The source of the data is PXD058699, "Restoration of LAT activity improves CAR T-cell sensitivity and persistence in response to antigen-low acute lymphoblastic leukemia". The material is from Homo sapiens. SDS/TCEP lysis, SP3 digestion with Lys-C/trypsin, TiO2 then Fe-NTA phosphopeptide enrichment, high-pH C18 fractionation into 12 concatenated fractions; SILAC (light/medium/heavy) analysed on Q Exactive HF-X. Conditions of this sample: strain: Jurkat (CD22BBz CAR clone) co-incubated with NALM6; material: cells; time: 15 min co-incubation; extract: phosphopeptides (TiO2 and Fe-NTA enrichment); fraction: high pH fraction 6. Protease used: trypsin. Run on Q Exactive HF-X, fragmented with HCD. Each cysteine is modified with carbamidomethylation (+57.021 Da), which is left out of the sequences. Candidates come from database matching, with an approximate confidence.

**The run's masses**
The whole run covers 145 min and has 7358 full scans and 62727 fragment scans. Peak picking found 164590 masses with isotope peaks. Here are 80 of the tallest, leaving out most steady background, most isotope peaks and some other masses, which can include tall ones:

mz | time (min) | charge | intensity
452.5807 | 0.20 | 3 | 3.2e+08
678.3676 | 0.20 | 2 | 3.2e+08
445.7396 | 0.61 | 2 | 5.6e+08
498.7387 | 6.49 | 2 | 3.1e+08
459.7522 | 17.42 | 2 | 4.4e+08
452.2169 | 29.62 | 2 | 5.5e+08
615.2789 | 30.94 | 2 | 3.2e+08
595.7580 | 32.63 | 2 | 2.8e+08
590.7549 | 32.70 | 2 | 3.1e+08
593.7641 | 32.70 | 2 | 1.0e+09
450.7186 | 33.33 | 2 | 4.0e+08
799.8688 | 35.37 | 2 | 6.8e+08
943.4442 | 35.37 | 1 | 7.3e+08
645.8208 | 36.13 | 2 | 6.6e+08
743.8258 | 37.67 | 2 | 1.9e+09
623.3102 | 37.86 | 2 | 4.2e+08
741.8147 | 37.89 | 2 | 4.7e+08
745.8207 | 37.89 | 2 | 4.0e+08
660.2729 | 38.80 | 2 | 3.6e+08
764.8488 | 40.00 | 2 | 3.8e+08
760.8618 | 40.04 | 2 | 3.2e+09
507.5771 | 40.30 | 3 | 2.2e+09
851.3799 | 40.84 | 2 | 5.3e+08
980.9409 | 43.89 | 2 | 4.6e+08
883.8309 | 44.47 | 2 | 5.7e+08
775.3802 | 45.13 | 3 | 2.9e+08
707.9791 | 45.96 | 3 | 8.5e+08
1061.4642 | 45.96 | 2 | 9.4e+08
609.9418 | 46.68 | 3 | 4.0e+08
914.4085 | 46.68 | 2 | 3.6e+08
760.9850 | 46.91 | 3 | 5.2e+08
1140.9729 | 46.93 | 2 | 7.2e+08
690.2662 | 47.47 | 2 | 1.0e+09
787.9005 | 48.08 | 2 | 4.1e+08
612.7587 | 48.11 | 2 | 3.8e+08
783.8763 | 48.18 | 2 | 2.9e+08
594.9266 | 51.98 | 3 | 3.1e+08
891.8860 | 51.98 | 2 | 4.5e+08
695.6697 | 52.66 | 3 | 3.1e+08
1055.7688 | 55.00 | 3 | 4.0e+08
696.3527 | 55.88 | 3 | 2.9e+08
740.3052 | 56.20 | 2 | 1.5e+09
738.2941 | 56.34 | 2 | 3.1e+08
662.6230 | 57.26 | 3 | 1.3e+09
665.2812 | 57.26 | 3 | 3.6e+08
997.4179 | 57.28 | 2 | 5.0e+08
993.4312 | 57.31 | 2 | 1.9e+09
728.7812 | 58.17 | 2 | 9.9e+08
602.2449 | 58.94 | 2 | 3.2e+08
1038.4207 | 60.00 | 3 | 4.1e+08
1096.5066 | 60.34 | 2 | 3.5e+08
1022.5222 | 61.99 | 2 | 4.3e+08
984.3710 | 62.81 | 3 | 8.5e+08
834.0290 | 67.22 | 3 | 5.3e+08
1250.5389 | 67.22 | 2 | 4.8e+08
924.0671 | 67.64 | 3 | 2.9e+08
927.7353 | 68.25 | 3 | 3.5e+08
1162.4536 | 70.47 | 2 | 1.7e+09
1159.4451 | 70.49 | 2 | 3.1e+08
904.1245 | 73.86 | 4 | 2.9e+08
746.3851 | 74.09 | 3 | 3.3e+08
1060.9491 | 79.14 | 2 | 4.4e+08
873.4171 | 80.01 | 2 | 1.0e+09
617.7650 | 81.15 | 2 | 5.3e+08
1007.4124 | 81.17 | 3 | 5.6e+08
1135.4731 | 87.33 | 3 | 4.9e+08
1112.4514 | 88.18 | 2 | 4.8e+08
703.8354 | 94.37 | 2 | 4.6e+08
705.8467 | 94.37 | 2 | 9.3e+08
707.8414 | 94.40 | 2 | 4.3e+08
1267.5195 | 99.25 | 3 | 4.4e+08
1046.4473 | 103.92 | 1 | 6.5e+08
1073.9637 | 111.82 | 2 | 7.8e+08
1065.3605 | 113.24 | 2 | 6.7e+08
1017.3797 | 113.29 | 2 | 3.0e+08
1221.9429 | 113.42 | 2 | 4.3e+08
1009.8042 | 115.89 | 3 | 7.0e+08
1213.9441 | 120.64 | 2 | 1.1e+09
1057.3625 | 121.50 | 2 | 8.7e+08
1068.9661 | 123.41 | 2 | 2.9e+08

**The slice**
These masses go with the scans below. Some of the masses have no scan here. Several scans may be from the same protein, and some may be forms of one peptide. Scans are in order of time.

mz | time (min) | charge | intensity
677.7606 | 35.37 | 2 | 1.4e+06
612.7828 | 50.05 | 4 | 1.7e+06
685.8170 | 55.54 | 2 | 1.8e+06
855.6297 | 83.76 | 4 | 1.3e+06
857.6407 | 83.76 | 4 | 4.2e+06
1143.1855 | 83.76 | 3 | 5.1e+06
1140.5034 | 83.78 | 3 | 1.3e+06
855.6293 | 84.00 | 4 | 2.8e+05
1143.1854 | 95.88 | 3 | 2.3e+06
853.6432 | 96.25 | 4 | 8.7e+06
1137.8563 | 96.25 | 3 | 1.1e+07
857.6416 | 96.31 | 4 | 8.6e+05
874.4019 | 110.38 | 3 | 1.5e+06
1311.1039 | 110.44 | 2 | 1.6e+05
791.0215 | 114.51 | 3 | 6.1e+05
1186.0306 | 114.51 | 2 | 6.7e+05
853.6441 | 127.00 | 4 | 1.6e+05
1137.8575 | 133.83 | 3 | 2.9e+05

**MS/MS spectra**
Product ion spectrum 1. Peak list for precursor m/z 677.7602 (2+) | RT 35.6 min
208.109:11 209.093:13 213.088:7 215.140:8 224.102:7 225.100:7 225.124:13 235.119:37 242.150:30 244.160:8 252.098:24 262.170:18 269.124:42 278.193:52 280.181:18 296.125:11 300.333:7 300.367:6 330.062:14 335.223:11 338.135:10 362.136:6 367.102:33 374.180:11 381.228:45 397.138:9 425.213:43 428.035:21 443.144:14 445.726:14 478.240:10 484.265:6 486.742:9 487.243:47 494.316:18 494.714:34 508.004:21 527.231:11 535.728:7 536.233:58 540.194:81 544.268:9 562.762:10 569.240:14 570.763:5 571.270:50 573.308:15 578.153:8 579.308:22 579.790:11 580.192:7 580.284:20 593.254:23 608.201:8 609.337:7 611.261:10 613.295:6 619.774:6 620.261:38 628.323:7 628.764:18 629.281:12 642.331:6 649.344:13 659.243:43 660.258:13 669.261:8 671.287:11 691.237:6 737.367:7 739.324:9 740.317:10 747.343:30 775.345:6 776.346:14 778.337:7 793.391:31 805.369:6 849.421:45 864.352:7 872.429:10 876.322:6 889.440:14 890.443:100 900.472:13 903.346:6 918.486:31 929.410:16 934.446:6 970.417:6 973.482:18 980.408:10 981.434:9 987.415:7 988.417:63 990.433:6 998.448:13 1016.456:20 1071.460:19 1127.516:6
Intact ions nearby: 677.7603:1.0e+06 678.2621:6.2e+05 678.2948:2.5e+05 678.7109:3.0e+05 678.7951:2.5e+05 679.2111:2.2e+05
Leading candidate: ANT[+79.9663]PDS[+79.9663]DITEK[+4.0251]
Confidence: 99%
From: SWI/SNF-related matrix-associated actin-dependent regulator of chromatin subfamily A containing DEAD/H box 1 (SMARCAD1, Q9H4L7)
Interpreted peaks: 280.18 y2+ +EK[+4.0251]; 381.23 y3+ +T; 494.32 y4+ +I; 609.34 y5+ +D; 776.35 y6+ +S[+79.9663]; 988.42 y8+ +PD; 494.71 y8++; 367.10 b3+ +ANT[+79.9663]; 262.17 y2-H2O+; 793.39 y7-H3PO4+; 890.44 y8-H3PO4+; 970.42 y8-H2O+; 445.73 y8-H3PO4++; 1071.46 y9-H3PO4+; 536.23 y9-H3PO4++; 593.25 y10-H3PO4++; 269.12 b3-H3PO4+; 876.32 b8-H3PO4+; 628.76 parent-H3PO4++; 608.20 int PDS[+79.9663]DI

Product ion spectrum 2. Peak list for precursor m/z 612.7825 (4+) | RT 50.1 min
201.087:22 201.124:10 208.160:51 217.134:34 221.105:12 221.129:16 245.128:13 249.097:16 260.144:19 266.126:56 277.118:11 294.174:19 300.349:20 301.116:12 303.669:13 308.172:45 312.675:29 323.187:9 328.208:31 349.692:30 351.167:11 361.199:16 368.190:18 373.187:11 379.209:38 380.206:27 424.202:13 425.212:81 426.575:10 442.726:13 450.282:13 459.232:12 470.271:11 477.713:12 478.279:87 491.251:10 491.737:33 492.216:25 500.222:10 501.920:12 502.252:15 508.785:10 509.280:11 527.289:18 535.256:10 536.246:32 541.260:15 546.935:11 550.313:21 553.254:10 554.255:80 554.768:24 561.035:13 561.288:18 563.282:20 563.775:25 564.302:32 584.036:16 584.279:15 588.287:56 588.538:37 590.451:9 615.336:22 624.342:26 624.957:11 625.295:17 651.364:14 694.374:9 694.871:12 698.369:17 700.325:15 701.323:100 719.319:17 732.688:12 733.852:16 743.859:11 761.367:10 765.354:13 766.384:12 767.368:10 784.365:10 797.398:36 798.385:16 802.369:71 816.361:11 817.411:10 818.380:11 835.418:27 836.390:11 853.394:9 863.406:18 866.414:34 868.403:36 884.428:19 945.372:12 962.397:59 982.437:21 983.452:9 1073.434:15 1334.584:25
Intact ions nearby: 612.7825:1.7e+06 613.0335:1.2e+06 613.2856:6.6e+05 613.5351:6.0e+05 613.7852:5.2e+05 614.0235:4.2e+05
Leading candidate: HQLVHT[+79.9663]GEK[+4.0251]PFQCTFEGCGK[+4.0251]
Confidence: 99%
From: Transcriptional repressor protein YY1 (YY1, P25490) (or a close relative)
Interpreted peaks: 208.16 y2+ +GK[+4.0251]; 368.19 y3+ +C; 425.21 y4+ +G; 554.26 y5+ +E; 701.32 y6+ +F; 351.17 y6++; 802.37 y7+ +T; 962.40 y8+ +C; 1334.58 y11+ +PFQ; 733.85 y12++ +K[+4.0251]; 798.39 y13++ +E; 266.13 b2+ +HQ; 379.21 b3+ +L; 478.28 b4+ +V; 615.34 b5+ +H; 308.17 b5++; 743.86 b12++; 536.25 y5-H2O+; 784.37 y7-H2O+; 945.37 y8-NH3+; 1073.43 y9-NH3+; 818.38 y14-NH3++; 868.40 y15-H3PO4++; 249.10 b2-NH3+; 361.20 b3-H2O+; 698.37 b6-H3PO4+; 349.69 b6-H3PO4++; 884.43 b8-H3PO4+; 442.73 b8-H3PO4++; 508.79 b9-H3PO4++; 694.87 b12-H3PO4++; 450.28 a4+; 588.29 parent-H3PO4++++; 217.13 int PF-CO; 245.13 int PF; 277.12 int FE; 373.19 int PFQ; 588.54 parent-H3PO4++++ 13C

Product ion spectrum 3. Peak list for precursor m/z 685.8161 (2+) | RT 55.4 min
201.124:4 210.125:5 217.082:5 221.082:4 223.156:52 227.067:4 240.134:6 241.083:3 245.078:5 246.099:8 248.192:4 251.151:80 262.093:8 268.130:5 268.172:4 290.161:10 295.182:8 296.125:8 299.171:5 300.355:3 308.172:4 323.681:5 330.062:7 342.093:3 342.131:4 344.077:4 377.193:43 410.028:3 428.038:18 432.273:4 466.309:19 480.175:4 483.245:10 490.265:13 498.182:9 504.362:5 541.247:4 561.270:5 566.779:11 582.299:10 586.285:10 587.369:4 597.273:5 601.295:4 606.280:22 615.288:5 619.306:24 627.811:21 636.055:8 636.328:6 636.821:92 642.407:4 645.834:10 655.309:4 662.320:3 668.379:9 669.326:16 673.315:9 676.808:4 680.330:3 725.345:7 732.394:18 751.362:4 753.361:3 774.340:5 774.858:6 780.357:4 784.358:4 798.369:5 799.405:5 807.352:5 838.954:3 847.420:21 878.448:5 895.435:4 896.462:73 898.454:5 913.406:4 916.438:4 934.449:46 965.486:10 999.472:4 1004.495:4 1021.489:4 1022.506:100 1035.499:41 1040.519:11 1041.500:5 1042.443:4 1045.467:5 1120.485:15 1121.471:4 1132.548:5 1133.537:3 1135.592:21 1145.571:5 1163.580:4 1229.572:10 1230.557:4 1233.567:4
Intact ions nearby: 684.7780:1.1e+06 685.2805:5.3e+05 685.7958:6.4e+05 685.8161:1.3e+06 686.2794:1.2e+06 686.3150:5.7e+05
Leading candidate: HLGS[+79.9663]PMSDVVSR[+6.0201]
Confidence: 99%
From: IQ calmodulin-binding motif-containing protein 1 (IQCB1, Q15051)
Interpreted peaks: 268.17 y2+ +SR[+6.0201]; 466.31 y4+ +VV; 799.41 y7+ +MSD; 896.46 y8+ +P; 1120.49 y10+ +GS[+79.9663]; 1233.57 y11+ +L; 251.15 b2+ +HL; 308.17 b3+ +G; 878.45 y8-H2O+; 965.49 y9-H3PO4+; 483.25 y9-H3PO4++; 1022.51 y10-H3PO4+; 1135.59 y11-H3PO4+; 290.16 b3-H2O+; 377.19 b4-H3PO4+; 807.35 b8-H3PO4+; 223.16 a2+; 676.81 parent-H2O++

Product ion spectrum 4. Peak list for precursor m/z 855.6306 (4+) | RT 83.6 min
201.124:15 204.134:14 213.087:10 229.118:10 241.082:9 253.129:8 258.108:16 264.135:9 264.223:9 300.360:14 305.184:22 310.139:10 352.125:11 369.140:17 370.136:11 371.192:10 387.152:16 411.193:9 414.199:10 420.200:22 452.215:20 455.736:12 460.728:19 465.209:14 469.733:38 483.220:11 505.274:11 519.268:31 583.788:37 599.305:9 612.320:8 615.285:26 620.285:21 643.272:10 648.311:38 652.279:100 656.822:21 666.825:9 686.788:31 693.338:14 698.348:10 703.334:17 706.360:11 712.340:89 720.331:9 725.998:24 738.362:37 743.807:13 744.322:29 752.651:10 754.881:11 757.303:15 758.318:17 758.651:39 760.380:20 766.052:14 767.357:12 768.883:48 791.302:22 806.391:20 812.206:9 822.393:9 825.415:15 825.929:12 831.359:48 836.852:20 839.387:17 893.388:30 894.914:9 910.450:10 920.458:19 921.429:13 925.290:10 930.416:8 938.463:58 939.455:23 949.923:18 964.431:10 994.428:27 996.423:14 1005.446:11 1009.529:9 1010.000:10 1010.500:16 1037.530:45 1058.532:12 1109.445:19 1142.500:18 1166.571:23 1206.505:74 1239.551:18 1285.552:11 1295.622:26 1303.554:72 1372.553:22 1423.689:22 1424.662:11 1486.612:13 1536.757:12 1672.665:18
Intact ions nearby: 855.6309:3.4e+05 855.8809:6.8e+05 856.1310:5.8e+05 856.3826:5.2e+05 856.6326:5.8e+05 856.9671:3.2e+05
Leading candidate: KDIDHETVVEEQIIGENS[+79.9663]PPDYSEYM[+15.9949]TGK
Confidence: 99%
From: Transcriptional repressor protein YY1 (YY1, P25490)
Interpreted peaks: 204.13 y2+ +GK; 305.18 y3+ +T; 452.22 y4+ +M[+15.9949]; 615.29 y5+ +Y; 744.32 y6+ +E; 831.36 y7+ +S; 994.43 y8+ +Y; 1109.45 y9+ +D; 1206.51 y10+ +P; 1303.55 y11+ +P; 652.28 y11++; 839.39 b7+; 420.20 b7++; 938.46 b8+ +V; 469.73 b8++; 1037.53 b9+ +V; 519.27 b9++; 1166.57 b10+ +E; 583.79 b10++; 1295.62 b11+ +E; 648.31 b11++; 1423.69 b12+ +Q; 712.34 b12++; 1536.76 b13+ +I; 768.88 b13++; 825.42 b14++ +I; 767.36 y7-CH4SO+; 930.42 y8-CH4SO+; 1142.50 y10-CH4SO+; 1239.55 y11-CH4SO+; 1285.55 y11-H2O+; 620.29 y11-CH4SO++; 643.27 y11-H2O++; 1372.55 y12-H3PO4+; 686.79 y12-H3PO4++; 1486.61 y13-H3PO4+; 743.81 y13-H3PO4++; 1672.67 y15-H3PO4+; 836.85 y15-H3PO4++; 893.39 y16-H3PO4++; 949.92 y17-H3PO4++; 720.33 b6-H2O+; 411.19 b7-H2O++; 920.46 b8-H2O+; 921.43 b8-NH3+; 460.73 b8-H2O++; 703.33 b12-H2O++; 760.38 b13-NH3++; 1010.00 b18-H3PO4++; 1058.53 b19-H3PO4++; 1009.53 a9+; 201.12 int TV; 213.09 int PD; 229.12 int DI; 258.11 int EQ; 310.14 int PPD; 369.14 int EEQ-H2O; 371.19 int EQI; 387.15 int EEQ; 414.20 int IGEN; 1010.50 b18-H3PO4++ 13C

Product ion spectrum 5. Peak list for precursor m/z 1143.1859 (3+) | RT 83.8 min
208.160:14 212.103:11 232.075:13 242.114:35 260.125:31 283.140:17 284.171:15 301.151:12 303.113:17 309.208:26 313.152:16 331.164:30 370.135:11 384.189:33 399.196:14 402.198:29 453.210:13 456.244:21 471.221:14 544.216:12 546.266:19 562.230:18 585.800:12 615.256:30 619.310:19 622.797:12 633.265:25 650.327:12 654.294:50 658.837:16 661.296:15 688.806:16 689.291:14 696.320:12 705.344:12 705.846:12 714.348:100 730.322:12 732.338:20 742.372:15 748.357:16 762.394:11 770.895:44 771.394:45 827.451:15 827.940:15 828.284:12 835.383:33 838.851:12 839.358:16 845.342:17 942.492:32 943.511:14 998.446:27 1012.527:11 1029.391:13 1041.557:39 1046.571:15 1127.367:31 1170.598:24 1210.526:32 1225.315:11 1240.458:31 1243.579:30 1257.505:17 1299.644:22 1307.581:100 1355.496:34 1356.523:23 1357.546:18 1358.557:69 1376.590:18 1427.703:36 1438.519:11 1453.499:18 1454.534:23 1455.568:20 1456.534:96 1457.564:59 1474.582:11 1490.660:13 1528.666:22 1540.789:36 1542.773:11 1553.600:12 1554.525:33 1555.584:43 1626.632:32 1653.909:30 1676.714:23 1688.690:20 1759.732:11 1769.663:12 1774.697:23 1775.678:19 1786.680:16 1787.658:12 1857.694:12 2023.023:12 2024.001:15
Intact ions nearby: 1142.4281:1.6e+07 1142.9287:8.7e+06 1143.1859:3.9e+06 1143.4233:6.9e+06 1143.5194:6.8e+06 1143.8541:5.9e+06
Leading candidate: K[+4.0251]DIDHETVVEEQIIGENS[+79.9663]PPDYSEYM[+15.9949]TGK[+4.0251]
Confidence: 99%
From: Transcriptional repressor protein YY1 (YY1, P25490)
Interpreted peaks: 208.16 y2+ +GK[+4.0251]; 309.21 y3+ +T; 456.24 y4+ +M[+15.9949]; 619.31 y5+ +Y; 748.36 y6+ +E; 835.38 y7+ +S; 998.45 y8+ +Y; 1210.53 y10+ +PD; 1307.58 y11+ +P; 654.29 y11++; 1474.58 y12+ +S[+79.9663]; 1774.70 y15+ +GEN; 742.37 b6+; 942.49 b8+ +TV; 1041.56 b9+ +V; 1170.60 b10+ +E; 585.80 b10++; 1299.64 b11+ +E; 650.33 b11++; 1427.70 b12+ +Q; 714.35 b12++; 1540.79 b13+ +I; 770.90 b13++; 301.15 y5-H2O++; 1243.58 y11-CH4SO+; 1376.59 y12-H3PO4+; 1457.56 y12-NH3+; 688.81 y12-H3PO4++; 1490.66 y13-H3PO4+; 1676.71 y15-H3PO4+; 838.85 y15-H3PO4++; 705.34 b12-H2O++; 705.85 b12-NH3++; 762.39 b13-NH3++; 2023.02 b18-H3PO4+; 771.39 b13++ 13C; 839.36 y15-H3PO4++ 13C

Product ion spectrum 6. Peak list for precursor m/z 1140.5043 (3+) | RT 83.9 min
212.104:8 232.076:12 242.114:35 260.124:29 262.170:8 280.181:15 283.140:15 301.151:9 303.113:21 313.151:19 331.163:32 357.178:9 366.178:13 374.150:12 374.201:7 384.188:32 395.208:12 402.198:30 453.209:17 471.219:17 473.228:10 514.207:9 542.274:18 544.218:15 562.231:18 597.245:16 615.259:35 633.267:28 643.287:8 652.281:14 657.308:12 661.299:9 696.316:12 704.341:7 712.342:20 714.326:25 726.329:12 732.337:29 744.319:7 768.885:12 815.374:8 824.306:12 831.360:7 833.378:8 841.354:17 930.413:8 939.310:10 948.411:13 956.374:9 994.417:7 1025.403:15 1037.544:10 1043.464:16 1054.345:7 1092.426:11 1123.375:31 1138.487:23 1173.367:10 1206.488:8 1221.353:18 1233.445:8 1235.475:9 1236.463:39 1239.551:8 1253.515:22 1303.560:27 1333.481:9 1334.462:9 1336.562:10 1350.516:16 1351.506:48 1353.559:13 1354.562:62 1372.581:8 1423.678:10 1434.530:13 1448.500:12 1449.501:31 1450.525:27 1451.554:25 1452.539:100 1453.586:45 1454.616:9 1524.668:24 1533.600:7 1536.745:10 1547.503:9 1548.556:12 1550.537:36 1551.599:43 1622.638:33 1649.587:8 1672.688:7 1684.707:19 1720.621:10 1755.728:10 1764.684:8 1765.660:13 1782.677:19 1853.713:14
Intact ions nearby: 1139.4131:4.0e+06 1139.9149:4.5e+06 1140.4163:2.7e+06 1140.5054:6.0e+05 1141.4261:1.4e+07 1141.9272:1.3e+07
Same neutral mass as scan 4, in a different charge state and at about the same time. The peaks in common include that scan's b13+, b13++, y6+, y7+, y8+, y10+, y11+ and y11++.
Leading candidate: KDIDHETVVEEQIIGENS[+79.9663]PPDYSEYM[+15.9949]TGK
Confidence: 90%
From: Transcriptional repressor protein YY1 (YY1, P25490)
Interpreted peaks: 744.32 y6+; 831.36 y7+ +S; 994.42 y8+ +Y; 1206.49 y10+ +PD; 1303.56 y11+ +P; 652.28 y11++; 1037.54 b9+; 1423.68 b12+ +EEQ; 712.34 b12++; 1536.75 b13+ +I; 768.89 b13++; 1092.43 y9-NH3+; 1239.55 y11-CH4SO+; 1372.58 y12-H3PO4+; 1452.54 y12-H2O+; 1672.69 y15-H3PO4+

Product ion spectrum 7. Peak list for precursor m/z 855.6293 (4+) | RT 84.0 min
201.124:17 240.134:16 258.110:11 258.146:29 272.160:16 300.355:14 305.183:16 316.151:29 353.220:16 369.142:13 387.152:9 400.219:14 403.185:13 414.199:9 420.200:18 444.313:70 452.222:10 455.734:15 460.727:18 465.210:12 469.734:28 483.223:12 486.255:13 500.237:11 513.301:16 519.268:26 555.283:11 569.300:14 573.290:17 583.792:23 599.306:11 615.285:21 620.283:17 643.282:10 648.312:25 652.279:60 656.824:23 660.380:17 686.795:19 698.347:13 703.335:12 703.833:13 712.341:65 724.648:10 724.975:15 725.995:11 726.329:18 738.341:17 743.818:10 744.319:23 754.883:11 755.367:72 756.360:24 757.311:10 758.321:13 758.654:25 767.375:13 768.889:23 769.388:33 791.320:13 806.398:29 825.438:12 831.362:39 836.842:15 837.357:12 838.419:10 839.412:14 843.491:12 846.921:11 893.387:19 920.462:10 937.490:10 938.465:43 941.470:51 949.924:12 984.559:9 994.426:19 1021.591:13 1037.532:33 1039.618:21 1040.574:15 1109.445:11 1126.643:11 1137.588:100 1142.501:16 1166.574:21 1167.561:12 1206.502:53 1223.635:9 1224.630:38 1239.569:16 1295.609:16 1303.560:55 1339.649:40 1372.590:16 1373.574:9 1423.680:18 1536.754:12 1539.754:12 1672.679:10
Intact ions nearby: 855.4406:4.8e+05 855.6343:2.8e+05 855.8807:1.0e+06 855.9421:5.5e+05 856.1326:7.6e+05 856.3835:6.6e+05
Same neutral mass as scan 6, in a different charge state and at about the same time. The peaks in common include that scan's b13+, b13++, y6+, y7+, y8+, y10+, y11+ and y11++.
Leading candidate: KDIDHETVVEEQIIGENS[+79.9663]PPDYSEYM[+15.9949]TGK
Confidence: 99%
From: Transcriptional repressor protein YY1 (YY1, P25490)
Interpreted peaks: 305.18 y3+ +TGK; 452.22 y4+ +M[+15.9949]; 615.29 y5+ +Y; 744.32 y6+ +E; 831.36 y7+ +S; 994.43 y8+ +Y; 1109.45 y9+ +D; 1206.50 y10+ +P; 1303.56 y11+ +P; 652.28 y11++; 738.34 b6+; 420.20 b7++ +T; 938.47 b8+ +V; 469.73 b8++; 1037.53 b9+ +V; 519.27 b9++; 1166.57 b10+ +E; 583.79 b10++; 1295.61 b11+ +E; 648.31 b11++; 1423.68 b12+ +Q; 712.34 b12++; 1536.75 b13+ +I; 768.89 b13++; 825.44 b14++ +I; 1142.50 y10-CH4SO+; 620.28 y11-CH4SO++; 643.28 y11-H2O++; 1372.59 y12-H3PO4+; 686.80 y12-H3PO4++; 743.82 y13-H3PO4++; 1672.68 y15-H3PO4+; 836.84 y15-H3PO4++; 893.39 y16-H3PO4++; 949.92 y17-H3PO4++; 920.46 b8-H2O+; 460.73 b8-H2O++; 703.34 b12-H2O++; 703.83 b12-NH3++; 201.12 int TV; 258.11 int EQ; 369.14 int EEQ-H2O; 387.15 int EEQ; 414.20 int IGEN; 500.24 int EEQI; 769.39 b13++ 13C

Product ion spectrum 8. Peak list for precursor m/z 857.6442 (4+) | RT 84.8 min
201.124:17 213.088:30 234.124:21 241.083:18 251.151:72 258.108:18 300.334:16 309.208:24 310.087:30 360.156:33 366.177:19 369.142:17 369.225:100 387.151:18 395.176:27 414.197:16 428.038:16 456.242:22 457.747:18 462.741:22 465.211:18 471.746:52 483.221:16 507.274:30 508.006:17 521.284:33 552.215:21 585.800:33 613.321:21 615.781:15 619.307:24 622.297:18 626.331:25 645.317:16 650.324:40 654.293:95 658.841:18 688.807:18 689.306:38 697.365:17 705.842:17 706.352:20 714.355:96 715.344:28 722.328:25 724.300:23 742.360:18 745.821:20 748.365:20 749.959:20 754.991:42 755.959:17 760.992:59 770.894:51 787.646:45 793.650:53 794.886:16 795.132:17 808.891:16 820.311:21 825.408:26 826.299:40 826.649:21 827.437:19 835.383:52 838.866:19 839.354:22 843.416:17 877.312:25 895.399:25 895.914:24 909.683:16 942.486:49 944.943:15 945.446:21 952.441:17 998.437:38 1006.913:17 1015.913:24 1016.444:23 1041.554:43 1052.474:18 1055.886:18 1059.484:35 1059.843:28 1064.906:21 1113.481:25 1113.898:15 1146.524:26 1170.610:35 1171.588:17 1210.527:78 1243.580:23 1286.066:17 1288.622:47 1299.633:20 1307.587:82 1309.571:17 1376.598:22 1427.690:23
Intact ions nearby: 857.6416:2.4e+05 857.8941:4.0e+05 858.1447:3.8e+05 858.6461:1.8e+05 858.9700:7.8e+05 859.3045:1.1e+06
Same neutral mass as scan 5, at another charge. Shared peaks include scan 5's y3+, y4+, y5+, y7+, y8+, y10+, y11+ and y11++.
Leading candidate: K[+4.0251]DIDHETVVEEQIIGENS[+79.9663]PPDYSEYM[+15.9949]TGK[+4.0251]
Confidence: 99%
From: Transcriptional repressor protein YY1 (YY1, P25490)
Interpreted peaks: 309.21 y3+ +TGK[+4.0251]; 456.24 y4+ +M[+15.9949]; 619.31 y5+ +Y; 835.38 y7+ +SE; 998.44 y8+ +Y; 1113.48 y9+ +D; 1210.53 y10+ +P; 1307.59 y11+ +P; 654.29 y11++; 613.32 b5+; 742.36 b6+ +E; 843.42 b7+ +T; 942.49 b8+ +V; 471.75 b8++; 1041.55 b9+ +V; 521.28 b9++; 1170.61 b10+ +E; 585.80 b10++; 1299.63 b11+ +E; 650.32 b11++; 1427.69 b12+ +Q; 714.36 b12++; 770.89 b13++ +I; 827.44 b14++ +I; 1146.52 y10-CH4SO+; 1243.58 y11-CH4SO+; 622.30 y11-CH4SO++; 1376.60 y12-H3PO4+; 688.81 y12-H3PO4++; 745.82 y13-H3PO4++; 838.87 y15-H3PO4++; 895.40 y16-H3PO4++; 825.41 b7-H2O+; 462.74 b8-H2O++; 705.84 b12-NH3++; 1052.47 b18-NH3++; 201.12 int TV; 213.09 int PD; 258.11 int EQ; 366.18 int IDH; 369.14 int EEQ-H2O; 387.15 int EEQ; 414.20 int IGEN

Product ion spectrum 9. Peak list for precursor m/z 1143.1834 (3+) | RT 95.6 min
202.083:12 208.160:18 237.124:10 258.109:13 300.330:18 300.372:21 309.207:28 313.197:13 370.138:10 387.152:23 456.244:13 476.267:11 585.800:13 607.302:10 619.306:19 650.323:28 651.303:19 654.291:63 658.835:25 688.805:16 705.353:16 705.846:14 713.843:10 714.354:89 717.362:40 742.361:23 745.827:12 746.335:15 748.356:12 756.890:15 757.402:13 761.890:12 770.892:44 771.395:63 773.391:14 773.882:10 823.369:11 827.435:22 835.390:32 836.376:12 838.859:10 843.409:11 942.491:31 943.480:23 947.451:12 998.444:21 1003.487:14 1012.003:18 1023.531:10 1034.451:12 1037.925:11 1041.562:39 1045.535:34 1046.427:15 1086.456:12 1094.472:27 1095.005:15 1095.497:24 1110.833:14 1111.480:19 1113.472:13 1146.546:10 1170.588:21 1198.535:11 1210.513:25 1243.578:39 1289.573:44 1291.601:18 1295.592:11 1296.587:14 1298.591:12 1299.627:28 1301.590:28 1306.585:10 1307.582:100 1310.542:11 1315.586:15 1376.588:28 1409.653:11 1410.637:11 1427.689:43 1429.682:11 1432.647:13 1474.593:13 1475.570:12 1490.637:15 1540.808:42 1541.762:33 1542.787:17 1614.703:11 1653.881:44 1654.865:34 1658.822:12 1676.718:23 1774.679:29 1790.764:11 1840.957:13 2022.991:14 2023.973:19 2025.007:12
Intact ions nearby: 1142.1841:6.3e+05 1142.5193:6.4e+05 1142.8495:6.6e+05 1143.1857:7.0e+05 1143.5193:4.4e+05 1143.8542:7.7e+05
The same precursor as scan 5, but 12 min later. The peaks in common include scan 5's y6+, y7+, y8+, y10+, y11+, y11++, y12+ and y15+.
Leading candidate: K[+4.0251]DIDHETVVEEQIIGENS[+79.9663]PPDYSEYM[+15.9949]TGK[+4.0251]
Confidence: 99%
From: Transcriptional repressor protein YY1 (YY1, P25490)
Interpreted peaks: 208.16 y2+ +GK[+4.0251]; 309.21 y3+ +T; 456.24 y4+ +M[+15.9949]; 619.31 y5+ +Y; 748.36 y6+ +E; 835.39 y7+ +S; 998.44 y8+ +Y; 1113.47 y9+ +D; 1210.51 y10+ +P; 1307.58 y11+ +P; 654.29 y11++; 1474.59 y12+ +S[+79.9663]; 1774.68 y15+ +GEN; 476.27 b4+; 742.36 b6+ +HE; 843.41 b7+ +T; 942.49 b8+ +V; 1041.56 b9+ +V; 1170.59 b10+ +E; 585.80 b10++; 1299.63 b11+ +E; 650.32 b11++; 1427.69 b12+ +Q; 714.35 b12++; 1540.81 b13+ +I; 770.89 b13++; 1653.88 b14+ +I; 827.44 b14++; 1243.58 y11-CH4SO+; 1289.57 y11-H2O+; 1376.59 y12-H3PO4+; 688.81 y12-H3PO4++; 1490.64 y13-H3PO4+; 745.83 y13-H3PO4++; 1676.72 y15-H3PO4+; 838.86 y15-H3PO4++; 1023.53 b9-H2O+; 705.35 b12-H2O++; 705.85 b12-NH3++; 761.89 b13-H2O++; 2022.99 b18-H3PO4+; 1012.00 b18-H3PO4++; 1291.60 b23-H3PO4++; 258.11 int EQ; 387.15 int EEQ; 746.34 y13-H3PO4++ 13C; 771.40 b13++ 13C

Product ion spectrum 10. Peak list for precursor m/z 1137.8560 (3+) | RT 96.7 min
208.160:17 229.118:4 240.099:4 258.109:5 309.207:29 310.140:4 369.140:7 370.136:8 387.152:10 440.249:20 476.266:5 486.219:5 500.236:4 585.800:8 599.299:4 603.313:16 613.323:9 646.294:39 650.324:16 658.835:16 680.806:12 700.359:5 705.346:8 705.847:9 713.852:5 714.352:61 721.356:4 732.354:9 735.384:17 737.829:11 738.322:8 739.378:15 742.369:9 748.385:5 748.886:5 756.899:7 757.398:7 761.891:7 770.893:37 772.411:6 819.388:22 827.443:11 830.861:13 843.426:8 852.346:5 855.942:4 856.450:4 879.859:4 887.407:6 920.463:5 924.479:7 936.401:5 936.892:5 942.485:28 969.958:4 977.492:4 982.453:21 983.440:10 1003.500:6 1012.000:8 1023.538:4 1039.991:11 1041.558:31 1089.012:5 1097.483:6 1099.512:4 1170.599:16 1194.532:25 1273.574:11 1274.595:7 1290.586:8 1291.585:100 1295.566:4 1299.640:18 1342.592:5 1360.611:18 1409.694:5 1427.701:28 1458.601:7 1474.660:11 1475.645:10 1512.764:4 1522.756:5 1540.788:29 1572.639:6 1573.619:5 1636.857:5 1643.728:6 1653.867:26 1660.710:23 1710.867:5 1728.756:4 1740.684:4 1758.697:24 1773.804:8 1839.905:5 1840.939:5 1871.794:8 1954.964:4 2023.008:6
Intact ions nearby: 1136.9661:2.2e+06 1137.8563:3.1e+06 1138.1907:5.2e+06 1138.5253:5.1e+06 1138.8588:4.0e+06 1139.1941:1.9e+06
Relative to scan 9, this peptide measures about 15.98 Da lighter. The peaks in common include scan 9's b12+, b12++, b13+, b13++, b14+, b14++, y2+ and y3+. Moved by the same mass: scan 9's y5+ to 603.31, y7+ to 819.39, y8+ to 982.45, y9+ to 1097.48, y10+ to 1194.53.
Leading candidate: K[+4.0251]DIDHETVVEEQIIGENS[+79.9663]PPDYSEYMTGK[+4.0251]
Confidence: 99%
From: Transcriptional repressor protein YY1 (YY1, P25490)
Interpreted peaks: 208.16 y2+ +GK[+4.0251]; 309.21 y3+ +T; 440.25 y4+ +M; 603.31 y5+ +Y; 732.35 y6+ +E; 819.39 y7+ +S; 982.45 y8+ +Y; 1097.48 y9+ +D; 1194.53 y10+ +P; 1291.59 y11+ +P; 646.29 y11++; 1458.60 y12+ +S[+79.9663]; 1572.64 y13+ +N; 1758.70 y15+ +GE; 879.86 y15++; 1871.79 y16+ +I; 936.40 y16++; 476.27 b4+; 613.32 b5+ +H; 742.37 b6+ +E; 843.43 b7+ +T; 942.49 b8+ +V; 1041.56 b9+ +V; 1170.60 b10+ +E; 585.80 b10++; 1299.64 b11+ +E; 650.32 b11++; 1427.70 b12+ +Q; 714.35 b12++; 1540.79 b13+ +I; 770.89 b13++; 1653.87 b14+ +I; 827.44 b14++; 1710.87 b15+ +G; 855.94 b15++; 1839.91 b16+ +E; 920.46 b16++; 977.49 b17++ +N; 1273.57 y11-H2O+; 1360.61 y12-H3PO4+; 680.81 y12-H3PO4++; 1474.66 y13-H3PO4+; 737.83 y13-H3PO4++; 1660.71 y15-H3PO4+; 1740.68 y15-H2O+; 830.86 y15-H3PO4++; 1773.80 y16-H3PO4+; 887.41 y16-H3PO4++; 924.48 b8-H2O+; 1023.54 b9-H2O+; 1409.69 b12-H2O+; 705.35 b12-H2O++; 705.85 b12-NH3++; 1522.76 b13-H2O+; 761.89 b13-H2O++; 1636.86 b14-NH3+; 2023.01 b18-H3PO4+; 1012.00 b18-H3PO4++; 229.12 int DI; 240.10 int EQ-H2O; 258.11 int EQ; 310.14 int PPD; 369.14 int EEQ-H2O; 387.15 int EEQ; 486.22 int VEEQ; 500.24 int EEQI; 856.45 b15++ 13C

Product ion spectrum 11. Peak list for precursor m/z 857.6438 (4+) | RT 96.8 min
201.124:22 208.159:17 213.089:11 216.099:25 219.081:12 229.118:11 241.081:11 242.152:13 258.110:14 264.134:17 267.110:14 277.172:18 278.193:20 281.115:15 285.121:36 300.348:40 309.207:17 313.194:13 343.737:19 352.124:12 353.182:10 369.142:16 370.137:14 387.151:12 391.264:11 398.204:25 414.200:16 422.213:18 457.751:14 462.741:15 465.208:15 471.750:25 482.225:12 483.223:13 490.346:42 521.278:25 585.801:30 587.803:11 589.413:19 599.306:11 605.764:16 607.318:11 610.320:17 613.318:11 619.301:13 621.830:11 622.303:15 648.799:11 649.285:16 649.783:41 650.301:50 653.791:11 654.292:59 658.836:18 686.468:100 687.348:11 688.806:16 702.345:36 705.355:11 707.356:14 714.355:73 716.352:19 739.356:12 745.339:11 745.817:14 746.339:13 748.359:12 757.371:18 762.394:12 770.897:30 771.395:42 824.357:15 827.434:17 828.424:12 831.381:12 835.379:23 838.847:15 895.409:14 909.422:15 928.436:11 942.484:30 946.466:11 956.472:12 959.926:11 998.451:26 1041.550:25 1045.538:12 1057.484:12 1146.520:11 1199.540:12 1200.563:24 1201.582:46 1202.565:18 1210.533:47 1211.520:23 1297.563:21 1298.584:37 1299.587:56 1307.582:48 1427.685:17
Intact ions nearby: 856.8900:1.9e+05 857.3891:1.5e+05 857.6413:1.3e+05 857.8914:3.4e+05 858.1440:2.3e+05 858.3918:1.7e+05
The same precursor as scan 8, but 12 min later. The peaks in common include that scan's b14++, y3+, y5+, y7+, y8+, y10+, y11+ and y11++.
Leading candidate: K[+4.0251]DIDHETVVEEQIIGENS[+79.9663]PPDYSEYM[+15.9949]TGK[+4.0251]
Confidence: 99%
From: Transcriptional repressor protein YY1 (YY1, P25490)
Interpreted peaks: 208.16 y2+ +GK[+4.0251]; 309.21 y3+ +T; 619.30 y5+ +YM[+15.9949]; 748.36 y6+ +E; 835.38 y7+ +S; 998.45 y8+ +Y; 1210.53 y10+ +PD; 605.76 y10++; 1307.58 y11+ +P; 654.29 y11++; 613.32 b5+; 422.21 b7++ +ET; 942.48 b8+ +V; 471.75 b8++; 1041.55 b9+ +V; 521.28 b9++; 585.80 b10++ +E; 1427.69 b12+ +EQ; 714.36 b12++; 770.90 b13++ +I; 827.43 b14++ +I; 1146.52 y10-CH4SO+; 688.81 y12-H3PO4++; 745.82 y13-H3PO4++; 838.85 y15-H3PO4++; 895.41 y16-H3PO4++; 462.74 b8-H2O++; 705.36 b12-H2O++; 762.39 b13-NH3++; 369.14 int EEQ-H2O; 387.15 int EEQ; 414.20 int IGEN; 771.40 b13++ 13C

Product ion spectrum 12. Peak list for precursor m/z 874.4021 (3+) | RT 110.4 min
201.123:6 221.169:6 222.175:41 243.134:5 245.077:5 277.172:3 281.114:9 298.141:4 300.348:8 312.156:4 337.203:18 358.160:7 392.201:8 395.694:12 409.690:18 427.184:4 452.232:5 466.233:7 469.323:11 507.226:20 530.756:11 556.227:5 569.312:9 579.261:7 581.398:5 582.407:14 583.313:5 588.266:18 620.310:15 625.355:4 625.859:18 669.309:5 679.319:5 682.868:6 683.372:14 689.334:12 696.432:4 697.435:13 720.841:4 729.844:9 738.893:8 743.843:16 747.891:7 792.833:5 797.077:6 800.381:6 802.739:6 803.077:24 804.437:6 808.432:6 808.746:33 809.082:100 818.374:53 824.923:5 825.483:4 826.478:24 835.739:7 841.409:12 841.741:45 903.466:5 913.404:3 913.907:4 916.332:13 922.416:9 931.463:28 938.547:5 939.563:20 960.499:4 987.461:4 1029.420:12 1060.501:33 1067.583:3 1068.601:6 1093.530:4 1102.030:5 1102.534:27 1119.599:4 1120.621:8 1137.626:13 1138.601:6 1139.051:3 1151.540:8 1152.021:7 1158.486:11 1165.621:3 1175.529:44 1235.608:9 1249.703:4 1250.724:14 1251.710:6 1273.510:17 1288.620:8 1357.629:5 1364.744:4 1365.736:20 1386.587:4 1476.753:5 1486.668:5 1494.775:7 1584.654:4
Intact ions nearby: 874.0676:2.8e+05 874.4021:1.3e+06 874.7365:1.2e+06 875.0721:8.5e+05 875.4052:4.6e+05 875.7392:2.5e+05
Leading candidate: R[+6.0201]NDDIS[+79.9663]ELEDLS[+79.9663]ELEDLK[+4.0251]DAK[+4.0251]
Confidence: 99%
From: SWI/SNF-related matrix-associated actin-dependent regulator of chromatin subfamily A containing DEAD/H box 1 (SMARCAD1, Q9H4L7)
Interpreted peaks: 222.18 y2+ +AK[+4.0251]; 337.20 y3+ +D; 469.32 y4+ +K[+4.0251]; 582.41 y5+ +L; 697.44 y6+ +D; 826.48 y7+ +E; 939.56 y8+ +L; 1068.60 y9+ +E; 1235.61 y10+ +S[+79.9663]; 277.17 b2+ +R[+6.0201]N; 392.20 b3+ +D; 507.23 b4+ +D; 620.31 b5+ +I; 1158.49 b9+; 1273.51 b10+ +D; 1386.59 b11+ +L; 1137.63 y10-H3PO4+; 569.31 y10-H3PO4++; 625.86 y11-H3PO4++; 1365.74 y12-H3PO4+; 683.37 y12-H3PO4++; 1494.78 y13-H3PO4+; 747.89 y13-H3PO4++; 804.44 y14-H3PO4++; 689.33 b6-H3PO4+; 818.37 b7-H3PO4+; 409.69 b7-H3PO4++; 931.46 b8-H3PO4+; 466.23 b8-H3PO4++; 1060.50 b9-H3PO4+; 530.76 b9-H3PO4++; 1175.53 b10-H3PO4+; 588.27 b10-H3PO4++; 1288.62 b11-H3PO4+; 1584.65 b13-H3PO4+; 792.83 b13-H3PO4++; 841.74 parent-H3PO4+++; 243.13 int EL; 245.08 int ED; 358.16 int LED

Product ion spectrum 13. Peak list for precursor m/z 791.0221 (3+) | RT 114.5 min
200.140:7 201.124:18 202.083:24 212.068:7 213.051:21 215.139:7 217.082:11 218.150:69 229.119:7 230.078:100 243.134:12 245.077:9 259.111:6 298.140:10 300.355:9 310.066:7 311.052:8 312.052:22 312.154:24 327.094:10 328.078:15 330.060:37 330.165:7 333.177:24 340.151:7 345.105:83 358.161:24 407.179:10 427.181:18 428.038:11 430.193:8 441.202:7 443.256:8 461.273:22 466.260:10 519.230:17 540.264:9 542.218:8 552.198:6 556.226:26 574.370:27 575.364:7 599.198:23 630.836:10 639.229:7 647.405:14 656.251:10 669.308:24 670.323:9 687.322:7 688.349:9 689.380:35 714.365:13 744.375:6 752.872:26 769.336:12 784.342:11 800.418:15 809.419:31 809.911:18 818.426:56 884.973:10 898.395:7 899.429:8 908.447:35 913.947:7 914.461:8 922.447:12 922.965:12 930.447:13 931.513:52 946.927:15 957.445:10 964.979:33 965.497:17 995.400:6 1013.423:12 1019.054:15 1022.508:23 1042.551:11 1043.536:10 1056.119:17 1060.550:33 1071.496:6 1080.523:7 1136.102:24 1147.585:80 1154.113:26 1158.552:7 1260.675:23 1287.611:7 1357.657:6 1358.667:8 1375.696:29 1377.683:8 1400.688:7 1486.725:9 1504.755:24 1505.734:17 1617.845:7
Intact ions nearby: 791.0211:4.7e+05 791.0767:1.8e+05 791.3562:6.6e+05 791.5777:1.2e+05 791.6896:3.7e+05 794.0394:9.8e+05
Leading candidate: NDDIS[+79.9663]ELEDLSELEDLKDAK
Confidence: 99%
From: SWI/SNF-related matrix-associated actin-dependent regulator of chromatin subfamily A containing DEAD/H box 1 (SMARCAD1, Q9H4L7)
Interpreted peaks: 218.15 y2+ +AK; 333.18 y3+ +D; 461.27 y4+ +K; 689.38 y6+ +DL; 818.43 y7+ +E; 931.51 y8+ +L; 466.26 y8++; 1060.55 y9+ +E; 1147.59 y10+ +S; 1260.68 y11+ +L; 630.84 y11++; 1375.70 y12+ +D; 688.35 y12++; 1504.76 y13+ +E; 752.87 y13++; 1617.85 y14+ +L; 809.42 y14++; 957.45 y16++ +S[+79.9663]E; 1071.50 y18++ +DI; 230.08 b2+ +ND; 345.11 b3+ +D; 200.14 y2-H2O+; 201.12 y2-NH3+; 443.26 y4-H2O+; 800.42 y7-H2O+; 1042.55 y9-H2O+; 1043.54 y9-NH3+; 1358.67 y12-NH3+; 1486.73 y13-H2O+; 908.45 y16-H3PO4++; 964.98 y17-H3PO4++; 1022.51 y18-H3PO4++; 212.07 b2-H2O+; 213.05 b2-NH3+; 327.09 b3-H2O+; 328.08 b3-NH3+; 656.25 b6-H3PO4+; 769.34 b7-H3PO4+; 202.08 a2+; 215.14 int EL-CO; 217.08 int SE; 229.12 int DI; 243.13 int EL; 245.08 int ED; 312.15 int LSE-H2O; 330.17 int LSE; 340.15 int LED-H2O; 358.16 int LED

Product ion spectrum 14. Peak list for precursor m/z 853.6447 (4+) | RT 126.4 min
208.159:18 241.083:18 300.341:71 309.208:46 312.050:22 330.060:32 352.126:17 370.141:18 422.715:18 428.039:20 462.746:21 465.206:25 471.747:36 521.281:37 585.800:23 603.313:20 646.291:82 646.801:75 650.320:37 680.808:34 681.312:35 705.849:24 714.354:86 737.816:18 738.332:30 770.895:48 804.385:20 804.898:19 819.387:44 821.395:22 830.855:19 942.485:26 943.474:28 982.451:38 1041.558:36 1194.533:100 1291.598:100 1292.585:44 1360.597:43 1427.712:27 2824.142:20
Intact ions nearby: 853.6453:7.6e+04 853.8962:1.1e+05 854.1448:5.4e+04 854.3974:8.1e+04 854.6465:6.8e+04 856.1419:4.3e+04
Same neutral mass as scan 10, at another charge, but 30 min later. Recurring here: scan 10's b13++, y2+, y3+, y5+, y7+, y8+, y10+ and y11++.
Leading candidate: K[+4.0251]DIDHETVVEEQIIGENS[+79.9663]PPDYSEYMTGK[+4.0251]
Confidence: 99%
From: Transcriptional repressor protein YY1 (YY1, P25490)
Interpreted peaks: 208.16 y2+ +GK[+4.0251]; 309.21 y3+ +T; 603.31 y5+ +YM; 819.39 y7+ +SE; 982.45 y8+ +Y; 1194.53 y10+ +PD; 646.29 y11++ +P; 942.49 b8+; 471.75 b8++; 1041.56 b9+ +V; 521.28 b9++; 585.80 b10++ +E; 650.32 b11++ +E; 1427.71 b12+ +Q; 714.35 b12++; 770.90 b13++ +I; 1360.60 y12-H3PO4+; 680.81 y12-H3PO4++; 830.86 y15-H3PO4++; 462.75 b8-H2O++; 681.31 y12-H3PO4++ 13C

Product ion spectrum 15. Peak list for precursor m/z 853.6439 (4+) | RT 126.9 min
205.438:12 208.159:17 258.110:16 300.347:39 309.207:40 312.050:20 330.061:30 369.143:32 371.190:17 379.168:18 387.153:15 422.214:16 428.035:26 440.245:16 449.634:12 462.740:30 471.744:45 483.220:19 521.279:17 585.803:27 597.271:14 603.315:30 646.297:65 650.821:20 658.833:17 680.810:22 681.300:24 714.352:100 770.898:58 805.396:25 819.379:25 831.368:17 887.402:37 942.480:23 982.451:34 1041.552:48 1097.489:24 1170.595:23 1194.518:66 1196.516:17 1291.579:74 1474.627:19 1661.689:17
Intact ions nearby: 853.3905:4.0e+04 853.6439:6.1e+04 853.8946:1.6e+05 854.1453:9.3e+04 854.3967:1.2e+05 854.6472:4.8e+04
Same neutral mass as scan 10, in a different charge state, but 30 min later. The peaks in common include that scan's y4+, y5+, y7+, y8+, y9+, y10+, y11+ and y11++.
Leading candidate: K[+4.0251]DIDHETVVEEQIIGENS[+79.9663]PPDYSEYMTGK[+4.0251]
Confidence: 99%
From: Transcriptional repressor protein YY1 (YY1, P25490)
Interpreted peaks: 208.16 y2+ +GK[+4.0251]; 309.21 y3+ +T; 440.25 y4+ +M; 603.32 y5+ +Y; 819.38 y7+ +SE; 982.45 y8+ +Y; 1097.49 y9+ +D; 1194.52 y10+ +P; 1291.58 y11+ +P; 646.30 y11++; 422.21 b7++; 942.48 b8+ +V; 471.74 b8++; 1041.55 b9+ +V; 521.28 b9++; 1170.60 b10+ +E; 585.80 b10++; 714.35 b12++ +EQ; 770.90 b13++ +I; 483.22 y8-NH3++; 680.81 y12-H3PO4++; 1474.63 y13-H3PO4+; 887.40 y16-H3PO4++; 462.74 b8-H2O++; 258.11 int EQ; 369.14 int EEQ-H2O; 387.15 int EEQ

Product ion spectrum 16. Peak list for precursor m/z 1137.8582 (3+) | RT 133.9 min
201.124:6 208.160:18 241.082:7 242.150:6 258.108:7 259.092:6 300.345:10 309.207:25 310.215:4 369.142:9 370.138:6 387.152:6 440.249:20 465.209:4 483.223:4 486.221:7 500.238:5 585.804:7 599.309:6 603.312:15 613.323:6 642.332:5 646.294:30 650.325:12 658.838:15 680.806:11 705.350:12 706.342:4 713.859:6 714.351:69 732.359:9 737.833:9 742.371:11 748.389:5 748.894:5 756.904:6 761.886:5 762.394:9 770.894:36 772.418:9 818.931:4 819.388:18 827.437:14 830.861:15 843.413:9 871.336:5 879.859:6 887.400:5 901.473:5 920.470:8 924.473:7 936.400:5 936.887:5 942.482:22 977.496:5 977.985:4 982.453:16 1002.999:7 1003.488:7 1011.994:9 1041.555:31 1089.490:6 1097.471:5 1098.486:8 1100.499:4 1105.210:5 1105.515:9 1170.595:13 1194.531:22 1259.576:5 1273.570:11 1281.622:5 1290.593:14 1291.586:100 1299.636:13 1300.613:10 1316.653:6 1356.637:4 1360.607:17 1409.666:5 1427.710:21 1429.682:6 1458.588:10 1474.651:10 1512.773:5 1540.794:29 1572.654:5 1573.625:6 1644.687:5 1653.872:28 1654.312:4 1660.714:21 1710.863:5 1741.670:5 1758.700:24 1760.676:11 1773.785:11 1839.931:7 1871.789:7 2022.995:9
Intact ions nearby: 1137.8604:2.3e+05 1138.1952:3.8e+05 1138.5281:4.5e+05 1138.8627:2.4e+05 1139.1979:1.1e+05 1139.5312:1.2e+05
Same neutral mass as scan 14, at another charge, but 8 min later. Shared peaks include that scan's b13++, y2+, y3+, y5+, y7+, y8+, y10+ and y11++.
Leading candidate: K[+4.0251]DIDHETVVEEQIIGENS[+79.9663]PPDYSEYMTGK[+4.0251]
Confidence: 99%
From: Transcriptional repressor protein YY1 (YY1, P25490)
Interpreted peaks: 208.16 y2+ +GK[+4.0251]; 309.21 y3+ +T; 440.25 y4+ +M; 603.31 y5+ +Y; 732.36 y6+ +E; 819.39 y7+ +S; 982.45 y8+ +Y; 1097.47 y9+ +D; 1194.53 y10+ +P; 1291.59 y11+ +P; 646.29 y11++; 1458.59 y12+ +S[+79.9663]; 1758.70 y15+ +GEN; 879.86 y15++; 1871.79 y16+ +I; 936.40 y16++; 613.32 b5+; 742.37 b6+ +E; 843.41 b7+ +T; 942.48 b8+ +V; 1041.56 b9+ +V; 1170.60 b10+ +E; 585.80 b10++; 1299.64 b11+ +E; 650.33 b11++; 1427.71 b12+ +Q; 714.35 b12++; 1540.79 b13+ +I; 770.89 b13++; 1653.87 b14+ +I; 827.44 b14++; 1710.86 b15+ +G; 1839.93 b16+ +E; 920.47 b16++; 977.50 b17++ +N; 483.22 y8-NH3++; 1273.57 y11-H2O+; 1360.61 y12-H3PO4+; 680.81 y12-H3PO4++; 1474.65 y13-H3PO4+; 737.83 y13-H3PO4++; 1660.71 y15-H3PO4+; 1741.67 y15-NH3+; 830.86 y15-H3PO4++; 871.34 y15-NH3++; 1773.79 y16-H3PO4+; 887.40 y16-H3PO4++; 924.47 b8-H2O+; 1281.62 b11-H2O+; 1409.67 b12-H2O+; 705.35 b12-H2O++; 761.89 b13-H2O++; 762.39 b13-NH3++; 818.93 b14-NH3++; 2023.00 b18-H3PO4+; 1011.99 b18-H3PO4++; 1100.50 b19-H2O++; 1105.21 parent-H3PO4+++; 201.12 int TV; 241.08 int EE-H2O; 242.15 int QI; 258.11 int EQ; 259.09 int EE; 369.14 int EEQ-H2O; 387.15 int EEQ; 486.22 int VEEQ; 500.24 int EEQI

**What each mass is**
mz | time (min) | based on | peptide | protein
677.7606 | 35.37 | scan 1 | ANT[+79.9663]PDS[+79.9663]DITEK[+4.0251] | SMARCAD1
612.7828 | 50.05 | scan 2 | HQLVHT[+79.9663]GEK[+4.0251]PFQCTFEGCGK[+4.0251] | YY1 (or a close relative)
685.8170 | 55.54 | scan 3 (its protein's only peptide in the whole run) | HLGS[+79.9663]PMSDVVSR[+6.0201] | IQCB1 (rests on one peptide)
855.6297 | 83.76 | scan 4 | KDIDHETVVEEQIIGENS[+79.9663]PPDYSEYM[+15.9949]TGK | YY1
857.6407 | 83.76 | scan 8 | K[+4.0251]DIDHETVVEEQIIGENS[+79.9663]PPDYSEYM[+15.9949]TGK[+4.0251] | YY1
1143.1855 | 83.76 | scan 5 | K[+4.0251]DIDHETVVEEQIIGENS[+79.9663]PPDYSEYM[+15.9949]TGK[+4.0251] | YY1
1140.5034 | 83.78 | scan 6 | KDIDHETVVEEQIIGENS[+79.9663]PPDYSEYM[+15.9949]TGK | YY1
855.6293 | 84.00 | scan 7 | KDIDHETVVEEQIIGENS[+79.9663]PPDYSEYM[+15.9949]TGK | YY1
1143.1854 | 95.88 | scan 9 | K[+4.0251]DIDHETVVEEQIIGENS[+79.9663]PPDYSEYM[+15.9949]TGK[+4.0251] | YY1
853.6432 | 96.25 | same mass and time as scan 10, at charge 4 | K[+4.0251]DIDHETVVEEQIIGENS[+79.9663]PPDYSEYMTGK[+4.0251] | YY1
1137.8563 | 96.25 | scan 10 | K[+4.0251]DIDHETVVEEQIIGENS[+79.9663]PPDYSEYMTGK[+4.0251] | YY1
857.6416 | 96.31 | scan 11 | K[+4.0251]DIDHETVVEEQIIGENS[+79.9663]PPDYSEYM[+15.9949]TGK[+4.0251] | YY1
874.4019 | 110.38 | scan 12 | R[+6.0201]NDDIS[+79.9663]ELEDLS[+79.9663]ELEDLK[+4.0251]DAK[+4.0251] | SMARCAD1
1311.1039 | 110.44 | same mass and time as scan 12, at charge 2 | R[+6.0201]NDDIS[+79.9663]ELEDLS[+79.9663]ELEDLK[+4.0251]DAK[+4.0251] | SMARCAD1
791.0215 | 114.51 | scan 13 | NDDIS[+79.9663]ELEDLSELEDLKDAK | SMARCAD1
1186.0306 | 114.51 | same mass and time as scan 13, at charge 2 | NDDIS[+79.9663]ELEDLSELEDLKDAK | SMARCAD1
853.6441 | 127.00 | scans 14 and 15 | K[+4.0251]DIDHETVVEEQIIGENS[+79.9663]PPDYSEYMTGK[+4.0251] | YY1
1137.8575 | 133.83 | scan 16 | K[+4.0251]DIDHETVVEEQIIGENS[+79.9663]PPDYSEYMTGK[+4.0251] | YY1

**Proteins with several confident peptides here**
- Scans 1, 12 and 13: 3 peptides of SWI/SNF-related matrix-associated actin-dependent regulator of chromatin subfamily A containing DEAD/H box 1 (SMARCAD1, Q9H4L7). These scans cover residues 52-62 and 141-161 of its 1026 residues.
- Scans 2, 4, 5, 6, 7, 8, 9, 10, 11, 14, 15 and 16: 2 peptides of Transcriptional repressor protein YY1 (YY1, P25490). These scans cover residues 230-258 and 343-362 of its 414 residues. 1 of the peptides could also come from a close relative.